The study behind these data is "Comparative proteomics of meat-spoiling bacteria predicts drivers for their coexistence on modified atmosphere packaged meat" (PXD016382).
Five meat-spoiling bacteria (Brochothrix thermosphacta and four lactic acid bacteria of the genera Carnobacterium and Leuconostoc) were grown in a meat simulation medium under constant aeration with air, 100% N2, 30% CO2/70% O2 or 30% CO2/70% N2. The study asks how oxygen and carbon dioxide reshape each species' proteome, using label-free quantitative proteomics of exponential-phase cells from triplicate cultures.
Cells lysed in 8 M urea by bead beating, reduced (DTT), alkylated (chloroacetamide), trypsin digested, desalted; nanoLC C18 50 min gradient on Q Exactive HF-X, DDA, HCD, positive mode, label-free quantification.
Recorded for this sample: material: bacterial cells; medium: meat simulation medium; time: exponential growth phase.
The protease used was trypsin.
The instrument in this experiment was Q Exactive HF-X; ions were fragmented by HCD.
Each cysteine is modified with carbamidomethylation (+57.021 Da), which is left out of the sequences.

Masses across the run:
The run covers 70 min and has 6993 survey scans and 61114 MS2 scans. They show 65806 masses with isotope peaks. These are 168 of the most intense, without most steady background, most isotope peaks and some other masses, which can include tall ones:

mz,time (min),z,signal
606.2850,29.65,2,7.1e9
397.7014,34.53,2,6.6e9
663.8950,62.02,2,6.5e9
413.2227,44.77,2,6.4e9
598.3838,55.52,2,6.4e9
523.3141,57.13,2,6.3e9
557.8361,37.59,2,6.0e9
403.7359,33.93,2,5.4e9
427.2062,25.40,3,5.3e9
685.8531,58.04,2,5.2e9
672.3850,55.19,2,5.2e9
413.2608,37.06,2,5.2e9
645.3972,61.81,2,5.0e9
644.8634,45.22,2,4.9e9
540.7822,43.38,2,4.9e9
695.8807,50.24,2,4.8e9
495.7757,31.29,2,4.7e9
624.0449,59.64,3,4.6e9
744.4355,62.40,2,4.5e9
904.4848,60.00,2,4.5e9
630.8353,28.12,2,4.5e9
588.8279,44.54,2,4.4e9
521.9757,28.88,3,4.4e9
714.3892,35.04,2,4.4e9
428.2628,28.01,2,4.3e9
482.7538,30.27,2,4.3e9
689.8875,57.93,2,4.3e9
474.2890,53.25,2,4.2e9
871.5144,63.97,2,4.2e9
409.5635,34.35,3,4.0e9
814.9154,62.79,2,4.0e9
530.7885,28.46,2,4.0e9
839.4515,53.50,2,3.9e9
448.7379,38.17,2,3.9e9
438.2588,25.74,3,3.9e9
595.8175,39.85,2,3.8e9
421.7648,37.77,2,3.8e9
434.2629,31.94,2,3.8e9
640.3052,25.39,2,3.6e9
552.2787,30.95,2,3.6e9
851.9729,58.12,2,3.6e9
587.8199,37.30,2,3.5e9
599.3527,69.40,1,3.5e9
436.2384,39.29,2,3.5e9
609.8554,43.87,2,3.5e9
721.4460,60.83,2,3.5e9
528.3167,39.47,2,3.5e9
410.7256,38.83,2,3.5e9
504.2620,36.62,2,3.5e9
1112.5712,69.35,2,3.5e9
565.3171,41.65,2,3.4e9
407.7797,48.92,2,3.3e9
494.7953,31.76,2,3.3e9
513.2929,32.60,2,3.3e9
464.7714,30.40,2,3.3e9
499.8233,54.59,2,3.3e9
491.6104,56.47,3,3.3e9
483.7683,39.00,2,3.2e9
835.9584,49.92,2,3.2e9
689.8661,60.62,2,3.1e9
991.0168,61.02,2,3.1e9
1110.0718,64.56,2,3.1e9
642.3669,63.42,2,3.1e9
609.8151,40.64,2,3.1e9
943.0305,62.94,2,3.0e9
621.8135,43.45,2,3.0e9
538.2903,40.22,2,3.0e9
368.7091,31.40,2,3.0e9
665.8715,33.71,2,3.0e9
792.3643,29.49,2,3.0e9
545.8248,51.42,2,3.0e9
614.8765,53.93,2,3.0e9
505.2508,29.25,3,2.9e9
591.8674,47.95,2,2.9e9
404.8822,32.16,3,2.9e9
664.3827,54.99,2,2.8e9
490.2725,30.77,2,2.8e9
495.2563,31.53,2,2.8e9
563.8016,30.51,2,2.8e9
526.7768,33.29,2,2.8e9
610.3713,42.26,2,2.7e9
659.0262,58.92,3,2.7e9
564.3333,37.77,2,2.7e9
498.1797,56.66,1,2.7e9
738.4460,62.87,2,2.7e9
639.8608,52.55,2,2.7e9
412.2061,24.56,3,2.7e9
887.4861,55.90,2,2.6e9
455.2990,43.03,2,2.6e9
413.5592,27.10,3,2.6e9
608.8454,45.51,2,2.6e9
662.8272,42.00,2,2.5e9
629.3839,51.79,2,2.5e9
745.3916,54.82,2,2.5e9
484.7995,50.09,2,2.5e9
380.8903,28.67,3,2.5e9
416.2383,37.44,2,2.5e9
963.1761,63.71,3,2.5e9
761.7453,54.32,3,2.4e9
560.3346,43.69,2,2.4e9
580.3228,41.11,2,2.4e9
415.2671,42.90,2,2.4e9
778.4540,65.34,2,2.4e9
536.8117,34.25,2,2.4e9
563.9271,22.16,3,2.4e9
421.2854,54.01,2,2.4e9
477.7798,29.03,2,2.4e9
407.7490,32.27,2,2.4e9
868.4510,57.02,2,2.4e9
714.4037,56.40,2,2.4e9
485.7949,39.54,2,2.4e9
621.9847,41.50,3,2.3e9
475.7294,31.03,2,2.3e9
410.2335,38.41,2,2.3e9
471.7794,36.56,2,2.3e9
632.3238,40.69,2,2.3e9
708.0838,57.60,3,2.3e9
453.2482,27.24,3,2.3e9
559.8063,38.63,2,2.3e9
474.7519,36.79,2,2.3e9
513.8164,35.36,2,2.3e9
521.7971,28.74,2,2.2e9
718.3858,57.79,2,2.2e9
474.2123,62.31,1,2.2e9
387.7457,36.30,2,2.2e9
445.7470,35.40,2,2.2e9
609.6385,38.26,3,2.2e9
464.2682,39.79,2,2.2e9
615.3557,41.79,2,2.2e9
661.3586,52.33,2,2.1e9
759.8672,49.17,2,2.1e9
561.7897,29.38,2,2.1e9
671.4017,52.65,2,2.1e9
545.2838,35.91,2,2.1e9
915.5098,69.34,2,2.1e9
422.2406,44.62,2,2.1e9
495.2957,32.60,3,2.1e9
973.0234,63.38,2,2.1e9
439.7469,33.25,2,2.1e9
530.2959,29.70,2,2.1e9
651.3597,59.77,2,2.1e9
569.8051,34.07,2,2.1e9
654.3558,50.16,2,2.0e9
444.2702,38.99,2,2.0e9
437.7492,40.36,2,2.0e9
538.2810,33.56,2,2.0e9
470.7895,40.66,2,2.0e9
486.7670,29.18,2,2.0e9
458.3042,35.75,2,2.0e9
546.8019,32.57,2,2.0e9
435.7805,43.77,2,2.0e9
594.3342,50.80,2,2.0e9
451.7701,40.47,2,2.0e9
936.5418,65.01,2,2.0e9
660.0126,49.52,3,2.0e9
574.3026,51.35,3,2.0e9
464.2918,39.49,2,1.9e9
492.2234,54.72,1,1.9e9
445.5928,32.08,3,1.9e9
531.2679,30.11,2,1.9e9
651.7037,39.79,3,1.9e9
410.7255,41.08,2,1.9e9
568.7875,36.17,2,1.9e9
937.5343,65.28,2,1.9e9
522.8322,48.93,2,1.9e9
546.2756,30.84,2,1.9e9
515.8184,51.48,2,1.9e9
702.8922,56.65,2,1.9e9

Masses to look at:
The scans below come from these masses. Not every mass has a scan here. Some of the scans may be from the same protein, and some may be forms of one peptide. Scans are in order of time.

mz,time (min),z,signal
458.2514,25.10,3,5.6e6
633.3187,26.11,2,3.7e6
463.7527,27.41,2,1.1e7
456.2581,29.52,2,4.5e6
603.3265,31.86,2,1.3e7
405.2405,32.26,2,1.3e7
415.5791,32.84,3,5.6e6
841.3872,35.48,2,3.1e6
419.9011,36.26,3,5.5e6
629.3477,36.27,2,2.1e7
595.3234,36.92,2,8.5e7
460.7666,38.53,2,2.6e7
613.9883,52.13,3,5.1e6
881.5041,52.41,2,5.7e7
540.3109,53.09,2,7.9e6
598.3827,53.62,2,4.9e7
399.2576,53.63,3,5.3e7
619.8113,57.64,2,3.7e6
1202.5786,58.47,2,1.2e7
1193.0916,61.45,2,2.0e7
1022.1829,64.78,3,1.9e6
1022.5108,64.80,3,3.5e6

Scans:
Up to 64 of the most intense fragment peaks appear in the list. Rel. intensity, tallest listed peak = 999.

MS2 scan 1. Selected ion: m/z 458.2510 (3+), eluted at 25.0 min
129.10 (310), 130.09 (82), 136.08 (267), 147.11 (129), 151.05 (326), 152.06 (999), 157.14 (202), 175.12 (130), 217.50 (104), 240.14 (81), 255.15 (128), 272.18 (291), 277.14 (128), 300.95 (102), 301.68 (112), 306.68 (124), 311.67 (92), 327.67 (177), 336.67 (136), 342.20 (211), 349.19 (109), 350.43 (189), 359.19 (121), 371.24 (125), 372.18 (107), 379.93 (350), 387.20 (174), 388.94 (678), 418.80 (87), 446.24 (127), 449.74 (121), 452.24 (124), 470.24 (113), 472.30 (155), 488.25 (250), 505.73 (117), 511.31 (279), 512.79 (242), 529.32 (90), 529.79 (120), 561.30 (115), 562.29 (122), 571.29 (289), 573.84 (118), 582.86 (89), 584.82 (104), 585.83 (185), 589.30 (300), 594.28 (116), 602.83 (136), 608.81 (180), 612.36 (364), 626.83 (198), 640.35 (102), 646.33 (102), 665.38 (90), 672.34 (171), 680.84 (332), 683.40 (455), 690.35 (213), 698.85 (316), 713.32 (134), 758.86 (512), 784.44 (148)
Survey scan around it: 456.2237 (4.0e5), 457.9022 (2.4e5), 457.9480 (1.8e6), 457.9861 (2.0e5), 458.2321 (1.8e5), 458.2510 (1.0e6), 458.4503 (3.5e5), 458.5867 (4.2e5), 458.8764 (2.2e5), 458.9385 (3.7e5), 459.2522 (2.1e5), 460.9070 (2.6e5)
Matched peaks: nothing assigned
Top candidate: none found

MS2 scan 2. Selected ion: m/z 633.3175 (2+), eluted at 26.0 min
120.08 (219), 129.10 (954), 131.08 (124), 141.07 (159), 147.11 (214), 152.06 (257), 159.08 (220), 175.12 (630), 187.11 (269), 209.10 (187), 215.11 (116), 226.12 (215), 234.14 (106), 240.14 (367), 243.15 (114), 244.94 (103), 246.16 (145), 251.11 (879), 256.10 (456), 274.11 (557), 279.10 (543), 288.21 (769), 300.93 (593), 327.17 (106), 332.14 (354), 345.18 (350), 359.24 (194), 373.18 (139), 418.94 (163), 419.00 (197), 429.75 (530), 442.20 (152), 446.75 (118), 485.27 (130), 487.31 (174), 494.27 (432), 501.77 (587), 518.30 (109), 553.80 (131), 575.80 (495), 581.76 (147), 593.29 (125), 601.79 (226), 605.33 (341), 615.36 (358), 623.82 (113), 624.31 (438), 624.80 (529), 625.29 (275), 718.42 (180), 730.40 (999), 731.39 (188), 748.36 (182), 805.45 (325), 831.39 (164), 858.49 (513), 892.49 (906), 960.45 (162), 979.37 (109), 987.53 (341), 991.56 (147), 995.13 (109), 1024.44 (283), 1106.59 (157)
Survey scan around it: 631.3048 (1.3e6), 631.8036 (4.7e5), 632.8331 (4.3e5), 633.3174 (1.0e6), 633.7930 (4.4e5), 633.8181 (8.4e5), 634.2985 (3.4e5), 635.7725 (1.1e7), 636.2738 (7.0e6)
Matched peaks: {"y1": 175.12, "y2": 246.16, "y3": 359.24, "y4": 487.31, "y5": 615.36, "y6": 730.40, "y7": 858.49, "y7++": 429.75, "y8": 987.53, "y8++": 494.27, "y9++": 575.80, "b2": 279.10, "y8-H2O++": 485.27, "a2": 251.11, "p-H2O++": 624.31, "p-NH3++": 624.80}
Top candidate: DYEKDQQIAR
P(correct): 99%
Protein: Oxidoreductase (CKN69_08135, A0A7Z8CZ68)
Likely co-fragmented peptide: GTDVSSLSENKK (2+, m/z 632.83): y1 147.11, b2 159.08, b3 274.11, b4 373.18, y4 518.30, y5 605.33, y6 718.42, y7 805.45, y8 892.49, y9 991.56, y10 1106.59

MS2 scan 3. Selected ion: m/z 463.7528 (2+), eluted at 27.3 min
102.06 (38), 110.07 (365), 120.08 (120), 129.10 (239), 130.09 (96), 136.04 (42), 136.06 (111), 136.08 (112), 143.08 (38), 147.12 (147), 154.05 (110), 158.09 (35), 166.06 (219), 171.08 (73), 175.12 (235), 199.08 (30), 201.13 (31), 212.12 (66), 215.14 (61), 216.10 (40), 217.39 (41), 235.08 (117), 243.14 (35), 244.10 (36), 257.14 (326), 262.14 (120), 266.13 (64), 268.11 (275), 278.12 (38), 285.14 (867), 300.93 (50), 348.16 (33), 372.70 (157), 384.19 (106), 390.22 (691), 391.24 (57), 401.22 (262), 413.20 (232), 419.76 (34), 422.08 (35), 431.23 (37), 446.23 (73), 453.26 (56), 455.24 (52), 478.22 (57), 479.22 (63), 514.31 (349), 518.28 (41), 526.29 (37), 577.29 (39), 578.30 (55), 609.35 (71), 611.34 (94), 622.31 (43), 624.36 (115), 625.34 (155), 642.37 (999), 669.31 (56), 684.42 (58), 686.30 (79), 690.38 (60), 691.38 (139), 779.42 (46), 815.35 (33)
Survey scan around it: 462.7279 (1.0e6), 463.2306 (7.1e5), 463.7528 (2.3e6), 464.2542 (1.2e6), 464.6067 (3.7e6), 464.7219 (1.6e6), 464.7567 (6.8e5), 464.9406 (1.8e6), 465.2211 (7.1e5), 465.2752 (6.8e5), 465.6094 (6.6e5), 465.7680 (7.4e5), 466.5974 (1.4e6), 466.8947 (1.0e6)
Matched peaks: {"y1": 175.12, "y3": 401.22, "y4": 514.31, "y5": 642.37, "y6": 779.42, "y6++": 390.22, "b2": 285.14, "b3": 413.20, "b4": 526.29, "y1-NH3": 158.09, "y3-NH3": 384.19, "y5-H2O": 624.36, "y5-NH3": 625.34, "a2": 257.14, "p-NH3++": 455.24, "int(HQ)": 266.13, "imm E": 102.06, "imm H": 110.07, "imm F": 120.08}
Top candidate: FHQLPER
P(correct): 99%
Protein: Oxidoreductase (CKN69_08135, A0A7Z8CZ68)
Likely co-fragmented peptide: SM[+15.9949]LVTDDK (2+, m/z 462.73): y1 147.12, b2 235.08, y2 262.14, b3 348.16, y4 478.22, y5 577.29, y6 690.38

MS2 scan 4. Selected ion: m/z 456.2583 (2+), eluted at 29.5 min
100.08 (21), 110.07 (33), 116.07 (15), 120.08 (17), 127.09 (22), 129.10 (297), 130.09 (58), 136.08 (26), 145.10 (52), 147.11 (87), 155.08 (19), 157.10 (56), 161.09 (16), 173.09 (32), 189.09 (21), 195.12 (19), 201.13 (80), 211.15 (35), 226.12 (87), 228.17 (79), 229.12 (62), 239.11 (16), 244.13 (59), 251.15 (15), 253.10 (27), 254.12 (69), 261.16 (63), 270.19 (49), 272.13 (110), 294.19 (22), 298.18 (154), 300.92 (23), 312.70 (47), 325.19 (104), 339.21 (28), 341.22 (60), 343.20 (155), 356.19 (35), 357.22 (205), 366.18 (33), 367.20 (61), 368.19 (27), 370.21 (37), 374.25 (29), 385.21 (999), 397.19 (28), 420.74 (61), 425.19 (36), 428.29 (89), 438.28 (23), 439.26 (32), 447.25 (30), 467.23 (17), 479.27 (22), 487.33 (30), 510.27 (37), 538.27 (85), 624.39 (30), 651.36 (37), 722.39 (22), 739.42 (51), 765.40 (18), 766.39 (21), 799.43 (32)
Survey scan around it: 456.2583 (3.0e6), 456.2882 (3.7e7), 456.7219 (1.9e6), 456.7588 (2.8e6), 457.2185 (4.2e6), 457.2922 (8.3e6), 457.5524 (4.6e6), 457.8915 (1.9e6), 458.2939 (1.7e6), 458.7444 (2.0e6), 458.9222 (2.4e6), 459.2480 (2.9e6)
Matched peaks: {"y1": 147.11, "y2": 294.19, "b2": 244.13, "b3": 357.22, "b6": 765.40, "y1-H2O": 129.10, "y1-NH3": 130.09, "y4-NH3": 538.27, "y5-NH3": 651.36, "y6-NH3": 766.39, "b2-H2O": 226.12, "b3-H2O": 339.21, "p-H2O++": 447.25, "imm F": 120.08}
Top candidate: KDIFNFK
P(correct): 50%
Other contenders: something else - 50%
Protein: Uncharacterized protein (BTBSAS_30184, A0A2X0QJZ1, Brochothrix thermosphacta), if the peptide is right

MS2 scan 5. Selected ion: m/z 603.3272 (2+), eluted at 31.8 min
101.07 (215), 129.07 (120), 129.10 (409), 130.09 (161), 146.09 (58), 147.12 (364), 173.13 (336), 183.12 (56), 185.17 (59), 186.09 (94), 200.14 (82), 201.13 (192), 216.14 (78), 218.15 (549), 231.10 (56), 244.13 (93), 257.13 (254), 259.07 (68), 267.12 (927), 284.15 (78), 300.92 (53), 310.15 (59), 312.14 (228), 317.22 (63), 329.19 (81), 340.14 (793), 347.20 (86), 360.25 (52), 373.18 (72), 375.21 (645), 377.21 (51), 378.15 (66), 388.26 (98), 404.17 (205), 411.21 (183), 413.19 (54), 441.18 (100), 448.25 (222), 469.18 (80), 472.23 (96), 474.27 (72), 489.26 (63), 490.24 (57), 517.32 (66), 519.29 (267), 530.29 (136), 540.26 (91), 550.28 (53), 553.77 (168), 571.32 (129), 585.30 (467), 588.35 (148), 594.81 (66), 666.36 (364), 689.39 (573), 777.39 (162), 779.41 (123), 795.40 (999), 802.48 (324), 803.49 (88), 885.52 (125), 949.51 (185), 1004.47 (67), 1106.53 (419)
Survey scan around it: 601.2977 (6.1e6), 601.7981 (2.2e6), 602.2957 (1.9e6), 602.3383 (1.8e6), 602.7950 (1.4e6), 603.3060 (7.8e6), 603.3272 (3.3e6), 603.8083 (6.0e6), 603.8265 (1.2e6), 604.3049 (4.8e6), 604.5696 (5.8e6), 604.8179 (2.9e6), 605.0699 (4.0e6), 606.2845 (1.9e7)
Matched peaks: {"y1": 147.12, "y2": 218.15, "y3": 317.22, "y4": 388.26, "y6": 588.35, "y7": 689.39, "y8": 802.48, "y9": 949.51, "b2": 129.07, "b3": 257.13, "b4": 404.17, "y1-H2O": 129.10, "y1-NH3": 130.09, "y2-H2O": 200.14, "y2-NH3": 201.13, "y9-CH4SO": 885.52, "y10-H2O++": 530.29, "a2": 101.07, "p-CH4SO++": 571.32, "p-NH3++": 594.81, "int(TAEA)": 373.18}
Top candidate: AGQM[+15.9949]ITAEAVAK
P(correct): 90%
Protein: NAD(P)-dependent oxidoreductase (CKN69_07345, A0A7Z8G4B1)

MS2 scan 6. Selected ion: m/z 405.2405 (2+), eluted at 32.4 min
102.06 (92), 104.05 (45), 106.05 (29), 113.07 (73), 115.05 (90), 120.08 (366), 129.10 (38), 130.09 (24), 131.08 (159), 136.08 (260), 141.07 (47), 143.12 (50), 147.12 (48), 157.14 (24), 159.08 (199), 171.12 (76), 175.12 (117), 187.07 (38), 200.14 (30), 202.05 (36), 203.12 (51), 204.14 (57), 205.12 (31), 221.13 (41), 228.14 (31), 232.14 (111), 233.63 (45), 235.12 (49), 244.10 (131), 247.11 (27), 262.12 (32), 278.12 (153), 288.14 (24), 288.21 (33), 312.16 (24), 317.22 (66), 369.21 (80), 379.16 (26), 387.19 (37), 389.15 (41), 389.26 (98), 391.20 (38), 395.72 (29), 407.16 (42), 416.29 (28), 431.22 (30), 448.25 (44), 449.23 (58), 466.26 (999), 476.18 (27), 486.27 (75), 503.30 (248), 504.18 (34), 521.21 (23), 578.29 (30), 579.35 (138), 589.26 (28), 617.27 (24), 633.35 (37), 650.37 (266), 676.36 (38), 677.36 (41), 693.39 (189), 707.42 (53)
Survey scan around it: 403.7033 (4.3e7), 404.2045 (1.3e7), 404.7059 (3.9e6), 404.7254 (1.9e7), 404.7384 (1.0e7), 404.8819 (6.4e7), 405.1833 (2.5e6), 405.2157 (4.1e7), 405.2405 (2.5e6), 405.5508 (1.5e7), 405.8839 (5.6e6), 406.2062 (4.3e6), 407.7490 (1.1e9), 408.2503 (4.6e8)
Matched peaks: {"y1": 147.12, "y2": 204.14, "y3": 317.22, "y4": 416.29, "y5": 579.35, "y7": 707.42, "b2": 159.08, "y1-H2O": 129.10, "y1-NH3": 130.09, "b2-H2O": 141.07, "a2": 131.08, "imm Y": 136.08}
Top candidate: TGAYVIGK via the M+1 peak
P(correct): 95%
Protein: NAD(P)-dependent oxidoreductase (CKN69_07345, A0A7Z8G4B1)

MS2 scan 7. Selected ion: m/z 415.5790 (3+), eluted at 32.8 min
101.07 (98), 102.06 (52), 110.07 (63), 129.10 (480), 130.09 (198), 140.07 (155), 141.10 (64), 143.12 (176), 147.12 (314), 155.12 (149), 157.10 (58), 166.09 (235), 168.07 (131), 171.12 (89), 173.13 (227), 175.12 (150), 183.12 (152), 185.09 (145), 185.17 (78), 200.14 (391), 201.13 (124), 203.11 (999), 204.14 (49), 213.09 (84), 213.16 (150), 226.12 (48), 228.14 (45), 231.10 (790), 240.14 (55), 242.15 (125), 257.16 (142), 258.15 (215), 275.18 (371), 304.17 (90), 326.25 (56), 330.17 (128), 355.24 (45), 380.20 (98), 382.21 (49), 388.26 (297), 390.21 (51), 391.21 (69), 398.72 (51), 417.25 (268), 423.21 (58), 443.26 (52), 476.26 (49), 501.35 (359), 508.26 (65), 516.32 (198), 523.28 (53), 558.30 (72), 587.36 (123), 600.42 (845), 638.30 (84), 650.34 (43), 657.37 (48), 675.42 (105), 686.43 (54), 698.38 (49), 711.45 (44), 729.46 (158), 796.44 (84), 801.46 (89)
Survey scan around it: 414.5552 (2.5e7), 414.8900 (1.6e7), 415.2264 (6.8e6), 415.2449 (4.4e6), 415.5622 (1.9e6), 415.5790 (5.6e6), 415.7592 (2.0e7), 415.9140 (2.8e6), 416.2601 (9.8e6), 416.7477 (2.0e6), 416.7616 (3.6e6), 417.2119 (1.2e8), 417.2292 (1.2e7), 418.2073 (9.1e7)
Matched peaks: {"y1": 175.12, "y2": 304.17, "y3": 417.25, "y4": 516.32, "y5": 587.36, "y6": 686.43, "y7": 801.46, "b2": 201.13, "b5": 558.30, "b6": 657.37, "b2-H2O": 183.12, "a2": 173.13, "imm E": 102.06}
Top candidate: VTNKDVAVLER via the M+1 peak
P(correct): 99%
Protein: NAD(P)-dependent oxidoreductase (CKN69_07345, A0A7Z8G4B1)

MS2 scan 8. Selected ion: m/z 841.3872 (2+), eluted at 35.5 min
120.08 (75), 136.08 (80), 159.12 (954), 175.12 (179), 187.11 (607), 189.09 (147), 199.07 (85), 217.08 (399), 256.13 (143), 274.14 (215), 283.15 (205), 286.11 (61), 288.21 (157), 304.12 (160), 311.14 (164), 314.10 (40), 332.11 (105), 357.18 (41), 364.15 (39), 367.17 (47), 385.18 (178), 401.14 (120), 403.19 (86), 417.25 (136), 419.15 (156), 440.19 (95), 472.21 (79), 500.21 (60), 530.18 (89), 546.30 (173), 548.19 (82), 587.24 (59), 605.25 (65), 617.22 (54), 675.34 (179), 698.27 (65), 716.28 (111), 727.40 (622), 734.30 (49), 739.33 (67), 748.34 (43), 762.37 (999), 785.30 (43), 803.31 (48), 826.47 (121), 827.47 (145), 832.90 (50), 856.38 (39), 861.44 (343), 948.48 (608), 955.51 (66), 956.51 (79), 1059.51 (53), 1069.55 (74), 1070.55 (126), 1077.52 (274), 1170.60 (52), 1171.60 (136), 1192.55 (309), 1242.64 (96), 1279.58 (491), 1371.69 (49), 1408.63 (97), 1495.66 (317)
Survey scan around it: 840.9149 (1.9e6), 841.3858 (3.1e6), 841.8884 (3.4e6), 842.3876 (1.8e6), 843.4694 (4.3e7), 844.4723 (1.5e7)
Matched peaks: {"y1": 175.12, "y2": 288.21, "y3": 417.25, "y4": 546.30, "y5": 675.34, "y6": 762.37, "y7": 861.44, "y8": 948.48, "y9": 1077.52, "y10": 1192.55, "y11": 1279.58, "y12": 1408.63, "y13": 1495.66, "y13++": 748.34, "b2": 187.11, "b3": 274.14, "b4": 403.19, "b6": 605.25, "b7": 734.30, "y9-H2O": 1059.51, "y13-H2O++": 739.33, "b3-H2O": 256.13, "b4-H2O": 385.18, "b5-H2O": 472.21, "b6-H2O": 587.24, "b7-H2O": 716.28, "b8-H2O": 803.31, "a2": 159.12, "int(SE-CO)": 189.09, "int(SE-H2O)": 199.07, "int(SE)": 217.08, "int(SES-H2O)": 286.11, "int(SES)": 304.12, "int(ESD-H2O)": 314.10, "int(ESD)": 332.11, "int(SESD)": 419.15}
Top candidate: SVSESDESVSEEELR
P(correct): 99%
Protein: HlyC/CorC family transporter (CKN69_08490, A0A5F0MEP0)

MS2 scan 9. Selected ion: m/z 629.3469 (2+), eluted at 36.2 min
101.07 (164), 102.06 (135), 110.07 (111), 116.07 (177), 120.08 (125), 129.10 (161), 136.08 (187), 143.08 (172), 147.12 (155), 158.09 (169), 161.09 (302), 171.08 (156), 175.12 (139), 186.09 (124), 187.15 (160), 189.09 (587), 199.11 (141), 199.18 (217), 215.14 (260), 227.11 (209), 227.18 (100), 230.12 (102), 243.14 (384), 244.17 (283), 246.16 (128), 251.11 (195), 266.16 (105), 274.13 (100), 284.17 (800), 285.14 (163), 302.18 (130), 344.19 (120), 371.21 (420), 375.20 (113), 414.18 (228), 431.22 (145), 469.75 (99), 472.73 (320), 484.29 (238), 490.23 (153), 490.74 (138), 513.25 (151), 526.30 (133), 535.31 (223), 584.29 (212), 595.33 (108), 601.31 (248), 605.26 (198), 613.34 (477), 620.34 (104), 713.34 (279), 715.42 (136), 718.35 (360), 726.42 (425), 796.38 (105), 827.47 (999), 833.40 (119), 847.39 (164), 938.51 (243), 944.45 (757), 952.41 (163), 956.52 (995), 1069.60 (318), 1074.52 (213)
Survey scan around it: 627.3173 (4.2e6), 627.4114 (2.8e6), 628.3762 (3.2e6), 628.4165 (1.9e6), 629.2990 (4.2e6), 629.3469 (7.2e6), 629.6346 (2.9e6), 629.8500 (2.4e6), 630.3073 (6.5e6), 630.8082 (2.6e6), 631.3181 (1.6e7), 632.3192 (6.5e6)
Matched peaks: {"y1": 147.12, "y3": 371.21, "y4": 484.29, "y5": 613.34, "y6": 726.42, "y7": 827.47, "y8": 956.52, "y9": 1069.60, "y9++": 535.31, "b2": 189.09, "b3": 302.18, "b4": 431.22, "y1-H2O": 129.10, "y2-H2O": 266.16, "y5-H2O": 595.33, "y8-H2O": 938.51, "y8-H2O++": 469.75, "y9-H2O++": 526.30, "b2-H2O": 171.08, "b3-H2O": 284.17, "a2": 161.09, "p-H2O++": 620.34, "int(TI-CO)": 187.15, "int(TI)": 215.14, "int(IE)": 243.14, "int(TIE)": 344.19, "imm E": 102.06, "imm H": 110.07}
Top candidate: STIETIEISHK
P(correct): 99%
Protein: HlyC/CorC family transporter (CKN69_08490, A0A5F0MEP0)
Likely co-fragmented peptide: FHEVAETQPELDDEAR (3+, m/z 629.30): y1 175.12, y2 246.16, b2 285.14, y3 375.20, b3 414.18, y4 490.23, b4 513.25, b5 584.29, y5 605.26, b6 713.34, y6 718.35, y7 847.39, y8 944.45

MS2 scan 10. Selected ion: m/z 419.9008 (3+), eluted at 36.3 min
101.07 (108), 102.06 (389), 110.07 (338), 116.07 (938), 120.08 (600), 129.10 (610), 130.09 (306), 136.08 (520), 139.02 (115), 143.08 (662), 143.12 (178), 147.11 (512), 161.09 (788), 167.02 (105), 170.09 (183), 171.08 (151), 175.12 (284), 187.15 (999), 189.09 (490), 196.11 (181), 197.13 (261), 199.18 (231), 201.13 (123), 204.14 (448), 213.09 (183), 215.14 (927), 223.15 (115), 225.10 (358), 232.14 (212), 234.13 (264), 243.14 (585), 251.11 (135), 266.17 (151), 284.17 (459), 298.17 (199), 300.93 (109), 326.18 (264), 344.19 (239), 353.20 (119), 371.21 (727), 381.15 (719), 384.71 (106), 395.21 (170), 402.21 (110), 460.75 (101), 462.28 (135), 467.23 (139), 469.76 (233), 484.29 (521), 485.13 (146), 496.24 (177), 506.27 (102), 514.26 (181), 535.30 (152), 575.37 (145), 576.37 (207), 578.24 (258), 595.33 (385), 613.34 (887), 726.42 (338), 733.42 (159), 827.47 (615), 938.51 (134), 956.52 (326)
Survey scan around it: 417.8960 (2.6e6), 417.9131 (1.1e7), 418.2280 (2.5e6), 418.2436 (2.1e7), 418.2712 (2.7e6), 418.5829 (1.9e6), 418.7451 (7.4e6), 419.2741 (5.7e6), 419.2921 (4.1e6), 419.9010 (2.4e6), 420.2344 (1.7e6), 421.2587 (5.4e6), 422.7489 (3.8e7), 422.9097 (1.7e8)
Same neutral mass as scan 9, in a different charge state and at about the same time. The peaks in common include scan 9's y1, y3, y4, y5, y6, y7, y8 and y9++.
Matched peaks: {"y1": 147.11, "y2": 284.17, "y3": 371.21, "y4": 484.29, "y5": 613.34, "y6": 726.42, "y7": 827.47, "y8": 956.52, "y9++": 535.30, "b2": 189.09, "y1-H2O": 129.10, "y1-NH3": 130.09, "y3-H2O": 353.20, "y5-H2O": 595.33, "y5-H2O++": 298.17, "y8-H2O": 938.51, "y8-H2O++": 469.76, "b2-H2O": 171.08, "b5-H2O": 514.26, "a2": 161.09, "int(TIE-H2O)": 326.18, "int(TIE)": 344.19, "int(EISH)": 467.23, "imm E": 102.06, "imm H": 110.07}
Top candidate: STIETIEISHK
P(correct): 99%
Protein: HlyC/CorC family transporter (CKN69_08490, A0A5F0MEP0)

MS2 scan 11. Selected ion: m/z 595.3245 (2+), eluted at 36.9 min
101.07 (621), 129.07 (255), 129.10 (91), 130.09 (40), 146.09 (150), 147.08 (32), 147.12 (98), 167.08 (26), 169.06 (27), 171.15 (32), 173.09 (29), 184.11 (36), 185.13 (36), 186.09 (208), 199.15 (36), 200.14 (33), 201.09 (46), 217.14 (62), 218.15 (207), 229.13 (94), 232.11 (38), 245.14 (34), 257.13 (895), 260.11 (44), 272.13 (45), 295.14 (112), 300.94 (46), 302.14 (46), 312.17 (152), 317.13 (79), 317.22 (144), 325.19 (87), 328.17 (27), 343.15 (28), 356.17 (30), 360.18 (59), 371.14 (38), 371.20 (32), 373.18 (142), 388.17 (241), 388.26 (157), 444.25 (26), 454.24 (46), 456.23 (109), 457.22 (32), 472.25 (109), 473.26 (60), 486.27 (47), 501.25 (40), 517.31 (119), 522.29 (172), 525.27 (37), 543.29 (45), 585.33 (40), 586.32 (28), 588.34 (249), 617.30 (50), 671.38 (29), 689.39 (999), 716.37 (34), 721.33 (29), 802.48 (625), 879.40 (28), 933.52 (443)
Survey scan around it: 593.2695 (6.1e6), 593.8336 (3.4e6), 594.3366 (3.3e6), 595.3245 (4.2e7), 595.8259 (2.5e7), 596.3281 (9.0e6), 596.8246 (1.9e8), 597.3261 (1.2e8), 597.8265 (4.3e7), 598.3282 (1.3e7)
Relative to scan 5, this peptide measures about 16.01 Da lighter. Shared peaks include scan 5's b3, y1, y2, y3, y4, y6, y7 and y8. Moved by the same mass: scan 5's y9 to 933.52.
Matched peaks: {"y1": 147.12, "y2": 218.15, "y3": 317.22, "y4": 388.26, "y5": 517.31, "y6": 588.34, "y7": 689.39, "y8": 802.48, "y9": 933.52, "b2": 129.07, "b3": 257.13, "b4": 388.17, "b5": 501.25, "y1-H2O": 129.10, "y1-NH3": 130.09, "y2-H2O": 200.14, "y7-H2O": 671.38, "y10-H2O++": 522.29, "b4-NH3": 371.14, "a2": 101.07, "a3": 229.13, "a4": 360.18, "p-H2O++": 586.32, "int(TA)": 173.09, "int(GQ)": 186.09, "int(AE)": 201.09, "int(MI-CO)": 217.14, "int(QM-CO)": 232.11, "int(MI)": 245.14, "int(QM)": 260.11, "int(TAE)": 302.14, "int(GQM)": 317.13, "int(AEAV)": 371.20, "int(TAEA)": 373.18}
Top candidate: AGQMITAEAVAK
P(correct): 99%
Protein: NAD(P)-dependent oxidoreductase (CKN69_07345, A0A7Z8G4B1)

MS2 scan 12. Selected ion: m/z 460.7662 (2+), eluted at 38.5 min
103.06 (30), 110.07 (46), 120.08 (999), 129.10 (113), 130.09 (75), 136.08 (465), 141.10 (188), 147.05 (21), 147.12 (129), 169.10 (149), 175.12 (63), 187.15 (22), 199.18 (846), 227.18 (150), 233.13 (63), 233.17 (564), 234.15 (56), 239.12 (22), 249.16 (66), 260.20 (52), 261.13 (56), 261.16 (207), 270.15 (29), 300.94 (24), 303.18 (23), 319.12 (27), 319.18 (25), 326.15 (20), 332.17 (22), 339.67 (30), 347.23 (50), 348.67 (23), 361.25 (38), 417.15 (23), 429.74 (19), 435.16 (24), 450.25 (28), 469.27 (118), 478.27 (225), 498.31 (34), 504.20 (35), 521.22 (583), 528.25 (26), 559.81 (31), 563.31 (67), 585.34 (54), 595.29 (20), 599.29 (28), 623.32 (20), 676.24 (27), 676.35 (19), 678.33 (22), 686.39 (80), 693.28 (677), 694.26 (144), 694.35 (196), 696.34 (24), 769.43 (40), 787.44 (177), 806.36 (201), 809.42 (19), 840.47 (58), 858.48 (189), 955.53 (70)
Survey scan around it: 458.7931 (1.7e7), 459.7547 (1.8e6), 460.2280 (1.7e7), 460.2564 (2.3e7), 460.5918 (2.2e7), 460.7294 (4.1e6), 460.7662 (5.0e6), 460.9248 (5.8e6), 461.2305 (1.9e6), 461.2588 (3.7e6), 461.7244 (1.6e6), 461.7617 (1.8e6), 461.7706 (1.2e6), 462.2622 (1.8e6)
Matched peaks: {"y1": 147.12, "y2": 260.20, "y3": 347.23, "y5": 563.31, "y6": 694.35, "b2": 227.18, "y1-H2O": 129.10, "y1-NH3": 130.09, "y6-H2O": 676.35, "a2": 199.18}
Top candidate: IIMSESLK
P(correct): 99%
Protein: HlyC/CorC family transporter (CKN69_08490, A0A5F0MEP0)
Likely co-fragmented peptide: FLYPATTSHTLK (3+, m/z 460.26): b2 261.16, y3 361.25, y4 498.31, y5 585.34, y6 686.39, y7 787.44, y8 858.48, y9 955.53

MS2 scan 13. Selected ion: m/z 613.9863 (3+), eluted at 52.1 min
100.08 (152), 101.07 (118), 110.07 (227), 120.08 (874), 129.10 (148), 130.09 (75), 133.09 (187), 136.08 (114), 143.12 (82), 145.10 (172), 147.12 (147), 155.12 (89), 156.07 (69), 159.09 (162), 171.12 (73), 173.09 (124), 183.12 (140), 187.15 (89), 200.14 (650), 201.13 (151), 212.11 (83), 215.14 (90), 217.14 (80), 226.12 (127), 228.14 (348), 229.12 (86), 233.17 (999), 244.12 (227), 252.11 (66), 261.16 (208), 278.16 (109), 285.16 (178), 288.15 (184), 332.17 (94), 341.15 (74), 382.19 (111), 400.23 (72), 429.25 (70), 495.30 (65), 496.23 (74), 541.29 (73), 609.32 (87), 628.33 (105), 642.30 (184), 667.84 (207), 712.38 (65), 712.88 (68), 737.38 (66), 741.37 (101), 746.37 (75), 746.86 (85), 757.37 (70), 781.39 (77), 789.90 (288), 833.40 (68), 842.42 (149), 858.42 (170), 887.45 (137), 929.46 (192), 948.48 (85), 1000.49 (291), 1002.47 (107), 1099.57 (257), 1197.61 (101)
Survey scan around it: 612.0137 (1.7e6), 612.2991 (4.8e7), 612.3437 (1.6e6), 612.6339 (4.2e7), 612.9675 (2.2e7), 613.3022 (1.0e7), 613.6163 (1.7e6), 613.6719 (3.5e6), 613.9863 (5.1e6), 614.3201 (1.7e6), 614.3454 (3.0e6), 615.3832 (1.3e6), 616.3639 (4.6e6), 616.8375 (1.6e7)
Matched peaks: {"y1": 147.12, "y2": 278.16, "y5": 642.30, "y6": 741.37, "y7": 842.42, "y10": 1197.61, "y11++": 667.84, "y13++": 789.90, "b2": 261.16, "y1-H2O": 129.10, "y1-NH3": 130.09, "b9-NH3++": 541.29, "a2": 233.17, "int(PFH)": 382.19, "int(PFHNL)": 609.32, "int(PFHNLQ)": 737.38, "imm Q": 101.07, "imm H": 110.07, "imm F": 120.08, "imm Y": 136.08}
Top candidate: FIPFHNLQTVSNYMK via the M+1 peak
P(correct): 98%
Protein: Oxidoreductase (CKN69_08135, A0A7Z8CZ68)

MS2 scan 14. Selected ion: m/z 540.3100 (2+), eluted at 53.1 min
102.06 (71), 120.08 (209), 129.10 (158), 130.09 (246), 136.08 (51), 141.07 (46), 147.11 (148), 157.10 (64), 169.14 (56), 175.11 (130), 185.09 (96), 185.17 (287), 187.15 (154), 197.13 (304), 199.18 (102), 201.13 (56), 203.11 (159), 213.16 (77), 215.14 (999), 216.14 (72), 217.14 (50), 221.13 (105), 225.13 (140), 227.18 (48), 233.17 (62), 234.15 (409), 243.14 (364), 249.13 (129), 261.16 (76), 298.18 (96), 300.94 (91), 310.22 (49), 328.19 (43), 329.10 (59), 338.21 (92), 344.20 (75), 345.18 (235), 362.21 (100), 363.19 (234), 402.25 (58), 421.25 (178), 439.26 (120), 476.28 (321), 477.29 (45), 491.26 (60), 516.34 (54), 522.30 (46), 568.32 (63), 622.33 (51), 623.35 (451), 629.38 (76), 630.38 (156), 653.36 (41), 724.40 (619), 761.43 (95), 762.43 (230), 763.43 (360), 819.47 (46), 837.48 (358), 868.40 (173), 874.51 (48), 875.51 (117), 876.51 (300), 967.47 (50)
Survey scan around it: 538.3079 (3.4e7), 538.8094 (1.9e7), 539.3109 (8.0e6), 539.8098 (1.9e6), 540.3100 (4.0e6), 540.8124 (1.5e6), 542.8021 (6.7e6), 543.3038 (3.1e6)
Matched peaks: {"y1": 147.11, "y2": 234.15, "y3": 363.19, "y4": 476.28, "y5": 623.35, "y6": 724.40, "y7": 837.48, "b2": 243.14, "y1-H2O": 129.10, "y1-NH3": 130.09, "y3-H2O": 345.18, "y7-H2O": 819.47, "b2-H2O": 225.13, "b3-H2O": 338.21, "b4-H2O": 439.26, "a1": 102.06, "a2": 215.14, "int(LL-CO)": 199.18, "int(TF-CO)": 221.13, "int(LL)": 227.18, "int(FI-CO)": 233.17, "int(TF)": 249.13, "int(FI)": 261.16, "int(LTF-H2O)": 344.20, "int(LTF)": 362.21, "int(TFIE)": 491.26, "imm F": 120.08}
Top candidate: ELLTFIESK
P(correct): 99%
Protein: Oxidoreductase (CKN69_08135, A0A7Z8CZ68)

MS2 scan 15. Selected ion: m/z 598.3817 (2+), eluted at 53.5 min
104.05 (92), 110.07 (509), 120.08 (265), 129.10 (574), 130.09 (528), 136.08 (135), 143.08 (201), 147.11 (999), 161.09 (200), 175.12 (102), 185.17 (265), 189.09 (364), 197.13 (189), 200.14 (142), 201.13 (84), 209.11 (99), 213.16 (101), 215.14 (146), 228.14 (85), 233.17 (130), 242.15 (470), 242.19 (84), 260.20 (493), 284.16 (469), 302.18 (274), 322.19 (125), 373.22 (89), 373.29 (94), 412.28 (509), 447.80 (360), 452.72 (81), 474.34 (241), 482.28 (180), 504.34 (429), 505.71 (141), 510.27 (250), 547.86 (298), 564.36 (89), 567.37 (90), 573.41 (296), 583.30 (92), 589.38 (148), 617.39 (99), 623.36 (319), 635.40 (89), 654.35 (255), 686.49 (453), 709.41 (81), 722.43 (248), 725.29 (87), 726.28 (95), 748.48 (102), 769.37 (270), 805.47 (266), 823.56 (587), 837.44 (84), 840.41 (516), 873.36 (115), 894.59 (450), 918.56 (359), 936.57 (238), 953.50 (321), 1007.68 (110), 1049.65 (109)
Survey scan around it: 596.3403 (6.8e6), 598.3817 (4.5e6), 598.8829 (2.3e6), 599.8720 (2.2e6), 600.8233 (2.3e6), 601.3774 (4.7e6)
Matched peaks: {"y1": 147.11, "y2": 260.20, "y3": 373.29, "y4": 474.34, "y5": 573.41, "y6": 686.49, "y7++": 412.28, "y8": 894.59, "y8++": 447.80, "y9": 1007.68, "y9++": 504.34, "y10++": 547.86, "b2": 189.09, "b3": 302.18, "b4": 373.22, "b5": 510.27, "b6": 623.36, "b7": 722.43, "b9": 936.57, "b10": 1049.65, "y1-H2O": 129.10, "y1-NH3": 130.09, "y2-H2O": 242.19, "b3-H2O": 284.16, "b8-H2O": 805.47, "b9-H2O": 918.56, "a2": 161.09, "a5": 482.28, "p-H2O++": 589.38, "int(LV-CO)": 185.17, "int(TL-H2O)": 197.13, "int(SL)": 201.13, "int(AH)": 209.11, "int(LV)": 213.16, "int(TL)": 215.14, "int(LAH)": 322.19, "imm H": 110.07}
Top candidate: TSLAHLVTLLK
P(correct): 99%
Protein: NAD(P)-dependent oxidoreductase (CKN69_07345, A0A7Z8G4B1)
Likely co-fragmented peptide: AAVIADAFFNR (2+, m/z 597.83): b2 143.08, y1 175.12, b3 242.15, y4 583.30, y5 654.35, y6 769.37, y7 840.41, y8 953.50

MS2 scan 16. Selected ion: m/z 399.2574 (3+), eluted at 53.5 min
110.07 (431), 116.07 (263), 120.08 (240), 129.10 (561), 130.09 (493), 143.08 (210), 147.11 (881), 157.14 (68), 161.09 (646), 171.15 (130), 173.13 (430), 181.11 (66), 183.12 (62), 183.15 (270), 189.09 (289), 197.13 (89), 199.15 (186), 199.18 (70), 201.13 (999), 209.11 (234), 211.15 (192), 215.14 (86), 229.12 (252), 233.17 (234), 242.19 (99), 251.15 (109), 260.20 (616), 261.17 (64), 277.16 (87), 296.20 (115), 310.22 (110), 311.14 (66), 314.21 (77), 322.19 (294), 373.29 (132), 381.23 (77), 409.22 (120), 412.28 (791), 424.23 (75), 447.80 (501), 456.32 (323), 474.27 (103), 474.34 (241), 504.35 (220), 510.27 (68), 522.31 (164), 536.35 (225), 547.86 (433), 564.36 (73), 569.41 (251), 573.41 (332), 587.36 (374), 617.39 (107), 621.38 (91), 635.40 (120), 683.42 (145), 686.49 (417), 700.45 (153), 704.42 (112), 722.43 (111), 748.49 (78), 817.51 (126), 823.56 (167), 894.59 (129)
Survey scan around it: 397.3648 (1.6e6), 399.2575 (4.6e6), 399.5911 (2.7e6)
Same neutral mass as scan 15, at another charge and at about the same time. Recurring here: that scan's y4, y5, y6, y7++, y8, y8++, y9++ and y10++.
Matched peaks: {"y1": 147.11, "y2": 260.20, "y3": 373.29, "y4": 474.34, "y5": 573.41, "y6": 686.49, "y7": 823.56, "y7++": 412.28, "y8": 894.59, "y8++": 447.80, "y9++": 504.35, "y10++": 547.86, "b2": 189.09, "b5": 510.27, "b7": 722.43, "y1-H2O": 129.10, "y1-NH3": 130.09, "y2-H2O": 242.19, "y4-H2O": 456.32, "b7-H2O": 704.42, "a2": 161.09, "int(SL-CO)": 173.13, "int(AH-CO)": 181.11, "int(SL-H2O)": 183.12, "int(TL-H2O)": 197.13, "int(SL)": 201.13, "int(AH)": 209.11, "int(TL)": 215.14, "int(HL)": 251.15, "int(LVT-H2O)": 296.20, "int(LVT)": 314.21, "int(LAH)": 322.19, "int(SLAH)": 409.22, "imm H": 110.07}
Top candidate: TSLAHLVTLLK
P(correct): 99%
Protein: NAD(P)-dependent oxidoreductase (CKN69_07345, A0A7Z8G4B1)

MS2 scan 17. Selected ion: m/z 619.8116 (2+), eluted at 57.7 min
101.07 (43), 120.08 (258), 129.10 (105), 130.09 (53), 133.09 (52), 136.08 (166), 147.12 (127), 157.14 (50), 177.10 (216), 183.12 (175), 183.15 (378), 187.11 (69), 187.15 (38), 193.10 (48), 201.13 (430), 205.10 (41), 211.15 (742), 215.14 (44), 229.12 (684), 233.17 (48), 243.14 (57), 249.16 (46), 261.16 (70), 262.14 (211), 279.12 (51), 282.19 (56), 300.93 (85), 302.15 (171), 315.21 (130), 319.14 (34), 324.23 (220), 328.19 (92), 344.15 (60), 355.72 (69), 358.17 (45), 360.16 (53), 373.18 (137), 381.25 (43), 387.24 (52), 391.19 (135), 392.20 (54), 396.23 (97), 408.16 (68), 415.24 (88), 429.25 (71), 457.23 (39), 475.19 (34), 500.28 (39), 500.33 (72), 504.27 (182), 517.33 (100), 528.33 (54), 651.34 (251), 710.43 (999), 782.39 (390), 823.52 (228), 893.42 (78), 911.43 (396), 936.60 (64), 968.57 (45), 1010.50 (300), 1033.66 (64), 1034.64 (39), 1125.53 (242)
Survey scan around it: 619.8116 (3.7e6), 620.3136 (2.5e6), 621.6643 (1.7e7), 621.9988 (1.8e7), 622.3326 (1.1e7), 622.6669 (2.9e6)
Matched peaks: {"y1": 147.12, "y2": 262.14, "y3": 391.19, "y4": 504.27, "y5": 651.34, "y6": 782.39, "y7": 911.43, "y8": 1010.50, "y9": 1125.53, "b2": 229.12, "b3": 328.19, "b4": 457.23, "y1-H2O": 129.10, "y1-NH3": 130.09, "y3-H2O": 373.18, "y7-H2O": 893.42, "a2": 201.13, "int(LE-CO)": 215.14, "int(FL-CO)": 233.17, "int(LE)": 243.14, "int(FL)": 261.16, "int(MF)": 279.12, "int(DVE)": 344.15, "int(LED)": 358.17, "int(VEM)": 360.16, "int(MFL)": 392.20, "int(EMF)": 408.16, "imm F": 120.08}
Top candidate: LDVEMFLEDK
P(correct): 98%
Protein: Oxidoreductase (CKN69_08135, A0A7Z8CZ68)

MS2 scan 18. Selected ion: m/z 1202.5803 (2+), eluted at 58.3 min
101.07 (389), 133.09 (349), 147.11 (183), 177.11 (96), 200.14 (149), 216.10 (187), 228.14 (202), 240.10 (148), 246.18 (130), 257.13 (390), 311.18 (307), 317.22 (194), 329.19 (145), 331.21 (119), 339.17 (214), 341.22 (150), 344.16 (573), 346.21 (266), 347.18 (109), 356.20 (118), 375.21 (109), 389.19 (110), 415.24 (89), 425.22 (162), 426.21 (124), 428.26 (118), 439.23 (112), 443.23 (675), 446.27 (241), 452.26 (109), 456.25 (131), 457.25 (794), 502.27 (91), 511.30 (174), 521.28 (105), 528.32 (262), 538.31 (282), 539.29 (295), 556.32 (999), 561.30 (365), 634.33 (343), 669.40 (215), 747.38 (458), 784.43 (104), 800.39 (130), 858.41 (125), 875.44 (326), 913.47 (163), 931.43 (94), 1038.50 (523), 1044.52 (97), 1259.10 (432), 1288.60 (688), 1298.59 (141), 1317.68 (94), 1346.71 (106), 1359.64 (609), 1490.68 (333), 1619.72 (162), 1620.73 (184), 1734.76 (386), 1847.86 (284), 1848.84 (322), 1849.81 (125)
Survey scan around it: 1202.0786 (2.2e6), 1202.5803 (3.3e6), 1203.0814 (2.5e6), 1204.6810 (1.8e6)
Matched peaks: {"y1": 147.11, "b2": 228.14, "b4": 456.25, "b13": 1620.73, "a2": 200.14}
Top candidate: NLDLRNEICNNTYGACLAYK via the M+2 peak
P(correct): 25%
Other contenders: something else - 75%
Protein: a variant or close relative of Oxidoreductase (CKN69_08135, A0A7Z8CZ68), if the peptide is right

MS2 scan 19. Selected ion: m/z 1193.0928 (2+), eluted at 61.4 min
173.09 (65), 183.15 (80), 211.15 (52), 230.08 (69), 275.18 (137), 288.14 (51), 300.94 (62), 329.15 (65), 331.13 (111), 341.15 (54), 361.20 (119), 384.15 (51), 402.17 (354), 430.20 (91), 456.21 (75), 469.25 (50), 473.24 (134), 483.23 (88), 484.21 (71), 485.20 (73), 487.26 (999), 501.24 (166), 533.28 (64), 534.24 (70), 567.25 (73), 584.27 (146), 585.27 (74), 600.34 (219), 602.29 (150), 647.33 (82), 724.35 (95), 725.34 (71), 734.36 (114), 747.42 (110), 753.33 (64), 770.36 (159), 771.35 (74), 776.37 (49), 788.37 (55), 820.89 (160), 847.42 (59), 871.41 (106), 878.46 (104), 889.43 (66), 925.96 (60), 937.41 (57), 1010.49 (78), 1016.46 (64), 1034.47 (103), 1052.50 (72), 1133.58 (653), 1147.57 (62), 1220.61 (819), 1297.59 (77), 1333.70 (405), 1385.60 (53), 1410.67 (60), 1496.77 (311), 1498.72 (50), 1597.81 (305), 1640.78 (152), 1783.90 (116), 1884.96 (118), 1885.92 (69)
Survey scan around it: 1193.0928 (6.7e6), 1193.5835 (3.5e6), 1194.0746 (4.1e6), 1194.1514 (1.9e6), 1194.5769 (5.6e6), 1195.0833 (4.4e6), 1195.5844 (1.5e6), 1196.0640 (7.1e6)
Matched peaks: {"y3": 275.18, "y5": 487.26, "y6": 600.34, "y8": 878.46, "y11": 1133.58, "y12": 1220.61, "y13": 1333.70, "y14": 1496.77, "y15": 1597.81, "y16": 1783.90, "y17": 1884.96, "b2": 173.09, "b4": 402.17, "b5": 501.24, "b6": 602.29, "b7": 788.37, "y5-H2O": 469.25, "b4-H2O": 384.15, "b5-H2O": 483.23, "b5-NH3": 484.21, "b6-H2O": 584.27, "b7-H2O": 770.36, "b7-NH3": 771.35, "b8-H2O": 871.41, "b9-H2O": 1034.47, "b10-H2O": 1147.57, "a5": 473.24, "int(LP-CO)": 183.15, "int(LP)": 211.15, "int(ND)": 230.08, "int(TW)": 288.14, "int(NDV)": 329.15, "int(TND)": 331.13, "int(PDGA)": 341.15, "int(TNDV)": 430.20, "int(PSAMFL)": 647.33}
Top candidate: ATNDVTWTYISPSAMFLPDGAK
P(correct): 99%
Protein: NAD(P)-dependent oxidoreductase (CKN69_07345, A0A7Z8G4B1)

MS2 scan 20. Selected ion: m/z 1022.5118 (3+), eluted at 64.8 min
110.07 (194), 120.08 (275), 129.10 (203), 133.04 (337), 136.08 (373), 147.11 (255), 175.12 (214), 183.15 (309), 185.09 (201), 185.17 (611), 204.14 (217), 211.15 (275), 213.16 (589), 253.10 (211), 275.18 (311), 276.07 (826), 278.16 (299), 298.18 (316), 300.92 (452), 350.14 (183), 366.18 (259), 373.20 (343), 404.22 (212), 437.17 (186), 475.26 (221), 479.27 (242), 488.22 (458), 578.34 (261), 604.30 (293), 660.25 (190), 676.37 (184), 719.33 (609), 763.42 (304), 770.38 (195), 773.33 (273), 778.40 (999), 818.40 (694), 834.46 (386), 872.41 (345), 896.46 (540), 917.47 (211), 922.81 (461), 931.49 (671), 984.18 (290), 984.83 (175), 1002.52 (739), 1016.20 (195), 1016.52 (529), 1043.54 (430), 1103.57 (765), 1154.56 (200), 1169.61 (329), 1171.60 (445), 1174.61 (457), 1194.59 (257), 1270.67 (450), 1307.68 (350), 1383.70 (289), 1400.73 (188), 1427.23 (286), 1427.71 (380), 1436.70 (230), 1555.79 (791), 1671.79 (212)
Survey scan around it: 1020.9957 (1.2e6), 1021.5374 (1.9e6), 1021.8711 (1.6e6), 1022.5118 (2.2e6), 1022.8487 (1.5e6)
Matched peaks: {"y1": 147.11, "y2": 204.14, "y3": 275.18, "y4": 404.22, "y5": 475.26, "y6": 604.30, "y7": 719.33, "y8": 818.40, "y9": 931.49, "y10": 1002.52, "y11": 1103.57, "y12": 1174.61, "y14": 1436.70, "b2": 253.10, "b3": 366.18, "b4": 479.27, "b7": 763.42, "b8": 834.46, "b12": 1194.59, "b13": 1307.68, "y1-H2O": 129.10, "b15-H2O++": 770.38, "int(YAD)": 350.14, "int(SYAD)": 437.17, "imm H": 110.07, "imm F": 120.08, "imm Y": 136.08}
Top candidate: DHLLVNAAGSSEISYADFATALVDEAEAGK via the M+1 peak
P(correct): 99%
Protein: NAD(P)-dependent oxidoreductase (CKN69_07345, A0A7Z8G4B1)

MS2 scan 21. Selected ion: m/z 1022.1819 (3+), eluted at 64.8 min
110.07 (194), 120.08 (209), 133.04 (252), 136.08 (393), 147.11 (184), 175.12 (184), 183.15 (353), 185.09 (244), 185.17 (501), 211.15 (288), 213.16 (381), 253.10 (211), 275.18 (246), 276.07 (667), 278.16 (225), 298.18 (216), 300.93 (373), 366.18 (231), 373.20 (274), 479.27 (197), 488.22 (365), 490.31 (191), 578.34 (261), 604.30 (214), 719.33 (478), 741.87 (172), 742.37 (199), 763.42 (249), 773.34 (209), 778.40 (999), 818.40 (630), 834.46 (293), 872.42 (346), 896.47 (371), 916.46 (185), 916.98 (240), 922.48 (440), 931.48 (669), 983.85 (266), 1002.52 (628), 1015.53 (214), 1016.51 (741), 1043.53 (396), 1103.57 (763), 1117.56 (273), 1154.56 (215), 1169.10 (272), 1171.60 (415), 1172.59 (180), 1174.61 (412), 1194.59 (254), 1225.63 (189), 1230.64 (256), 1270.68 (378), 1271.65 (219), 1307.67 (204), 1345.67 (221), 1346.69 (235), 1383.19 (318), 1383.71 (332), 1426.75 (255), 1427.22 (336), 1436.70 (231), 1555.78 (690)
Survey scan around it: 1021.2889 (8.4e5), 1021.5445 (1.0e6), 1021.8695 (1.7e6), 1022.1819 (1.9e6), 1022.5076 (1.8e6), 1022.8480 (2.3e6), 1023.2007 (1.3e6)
Matched peaks: {"y1": 147.11, "y3": 275.18, "y6": 604.30, "y7": 719.33, "y8": 818.40, "y9": 931.48, "y10": 1002.52, "y11": 1103.57, "y12": 1174.61, "y14": 1436.70, "b2": 253.10, "b3": 366.18, "b4": 479.27, "b5": 578.34, "b7": 763.42, "b8": 834.46, "b12": 1194.59, "b13": 1307.67, "b17++": 872.42, "imm H": 110.07, "imm F": 120.08, "imm Y": 136.08}
Top candidate: DHLLVNAAGSSEISYADFATALVDEAEAGK
P(correct): 99%
Protein: NAD(P)-dependent oxidoreductase (CKN69_07345, A0A7Z8G4B1)

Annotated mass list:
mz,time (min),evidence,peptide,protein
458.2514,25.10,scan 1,not assigned,-
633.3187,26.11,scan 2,DYEKDQQIAR,Oxidoreductase (A0A7Z8CZ68)
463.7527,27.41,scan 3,FHQLPER,Oxidoreductase (A0A7Z8CZ68)
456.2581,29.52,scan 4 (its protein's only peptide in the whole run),KDIFNFK (uncertain),"Uncharacterized protein (A0A2X0QJZ1), if the peptide is right (rests on one peptide)"
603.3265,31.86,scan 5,AGQM[+15.9949]ITAEAVAK,NAD(P)-dependent oxidoreductase (A0A7Z8G4B1)
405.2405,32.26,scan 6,TGAYVIGK via the M+1 peak,NAD(P)-dependent oxidoreductase (A0A7Z8G4B1)
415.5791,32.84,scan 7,VTNKDVAVLER via the M+1 peak,NAD(P)-dependent oxidoreductase (A0A7Z8G4B1)
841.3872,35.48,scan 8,SVSESDESVSEEELR,HlyC/CorC family transporter (A0A5F0MEP0)
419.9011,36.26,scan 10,STIETIEISHK,HlyC/CorC family transporter (A0A5F0MEP0)
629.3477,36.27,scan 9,STIETIEISHK,HlyC/CorC family transporter (A0A5F0MEP0)
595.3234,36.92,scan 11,AGQMITAEAVAK,NAD(P)-dependent oxidoreductase (A0A7Z8G4B1)
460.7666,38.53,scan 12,IIMSESLK,HlyC/CorC family transporter (A0A5F0MEP0)
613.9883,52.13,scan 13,FIPFHNLQTVSNYMK via the M+1 peak,Oxidoreductase (A0A7Z8CZ68)
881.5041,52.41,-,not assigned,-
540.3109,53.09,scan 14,ELLTFIESK,Oxidoreductase (A0A7Z8CZ68)
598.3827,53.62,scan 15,TSLAHLVTLLK,NAD(P)-dependent oxidoreductase (A0A7Z8G4B1)
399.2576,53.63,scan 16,TSLAHLVTLLK,NAD(P)-dependent oxidoreductase (A0A7Z8G4B1)
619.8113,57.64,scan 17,LDVEMFLEDK,Oxidoreductase (A0A7Z8CZ68)
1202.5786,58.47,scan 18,NLDLRNEICNNTYGACLAYK via the M+2 peak (only a guess),"a variant or close relative of Oxidoreductase (A0A7Z8CZ68), if the peptide is right"
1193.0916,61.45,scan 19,ATNDVTWTYISPSAMFLPDGAK,NAD(P)-dependent oxidoreductase (A0A7Z8G4B1)
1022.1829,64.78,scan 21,DHLLVNAAGSSEISYADFATALVDEAEAGK,NAD(P)-dependent oxidoreductase (A0A7Z8G4B1)
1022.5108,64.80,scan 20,DHLLVNAAGSSEISYADFATALVDEAEAGK via the M+1 peak,NAD(P)-dependent oxidoreductase (A0A7Z8G4B1)

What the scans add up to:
- Scans 2, 3, 13, 14 and 17: 5 peptides of Oxidoreductase (CKN69_08135, A0A7Z8CZ68). These scans cover residues 38-46, 55-76, 138-147 and 155-164 of its 235 residues. Scan 18 may belong here too.
- Scans 5, 6, 7, 11, 15, 16, 19, 20 and 21: 6 peptides of NAD(P)-dependent oxidoreductase (CKN69_07345, A0A7Z8G4B1). These scans cover residues 12-23, 37-47, 79-89 and 141-200 of its 211 residues.
- Scans 8, 9, 10 and 12: 3 peptides of HlyC/CorC family transporter (CKN69_08490, A0A5F0MEP0). These scans cover residues 172-194 and 425-435 of its 451 residues.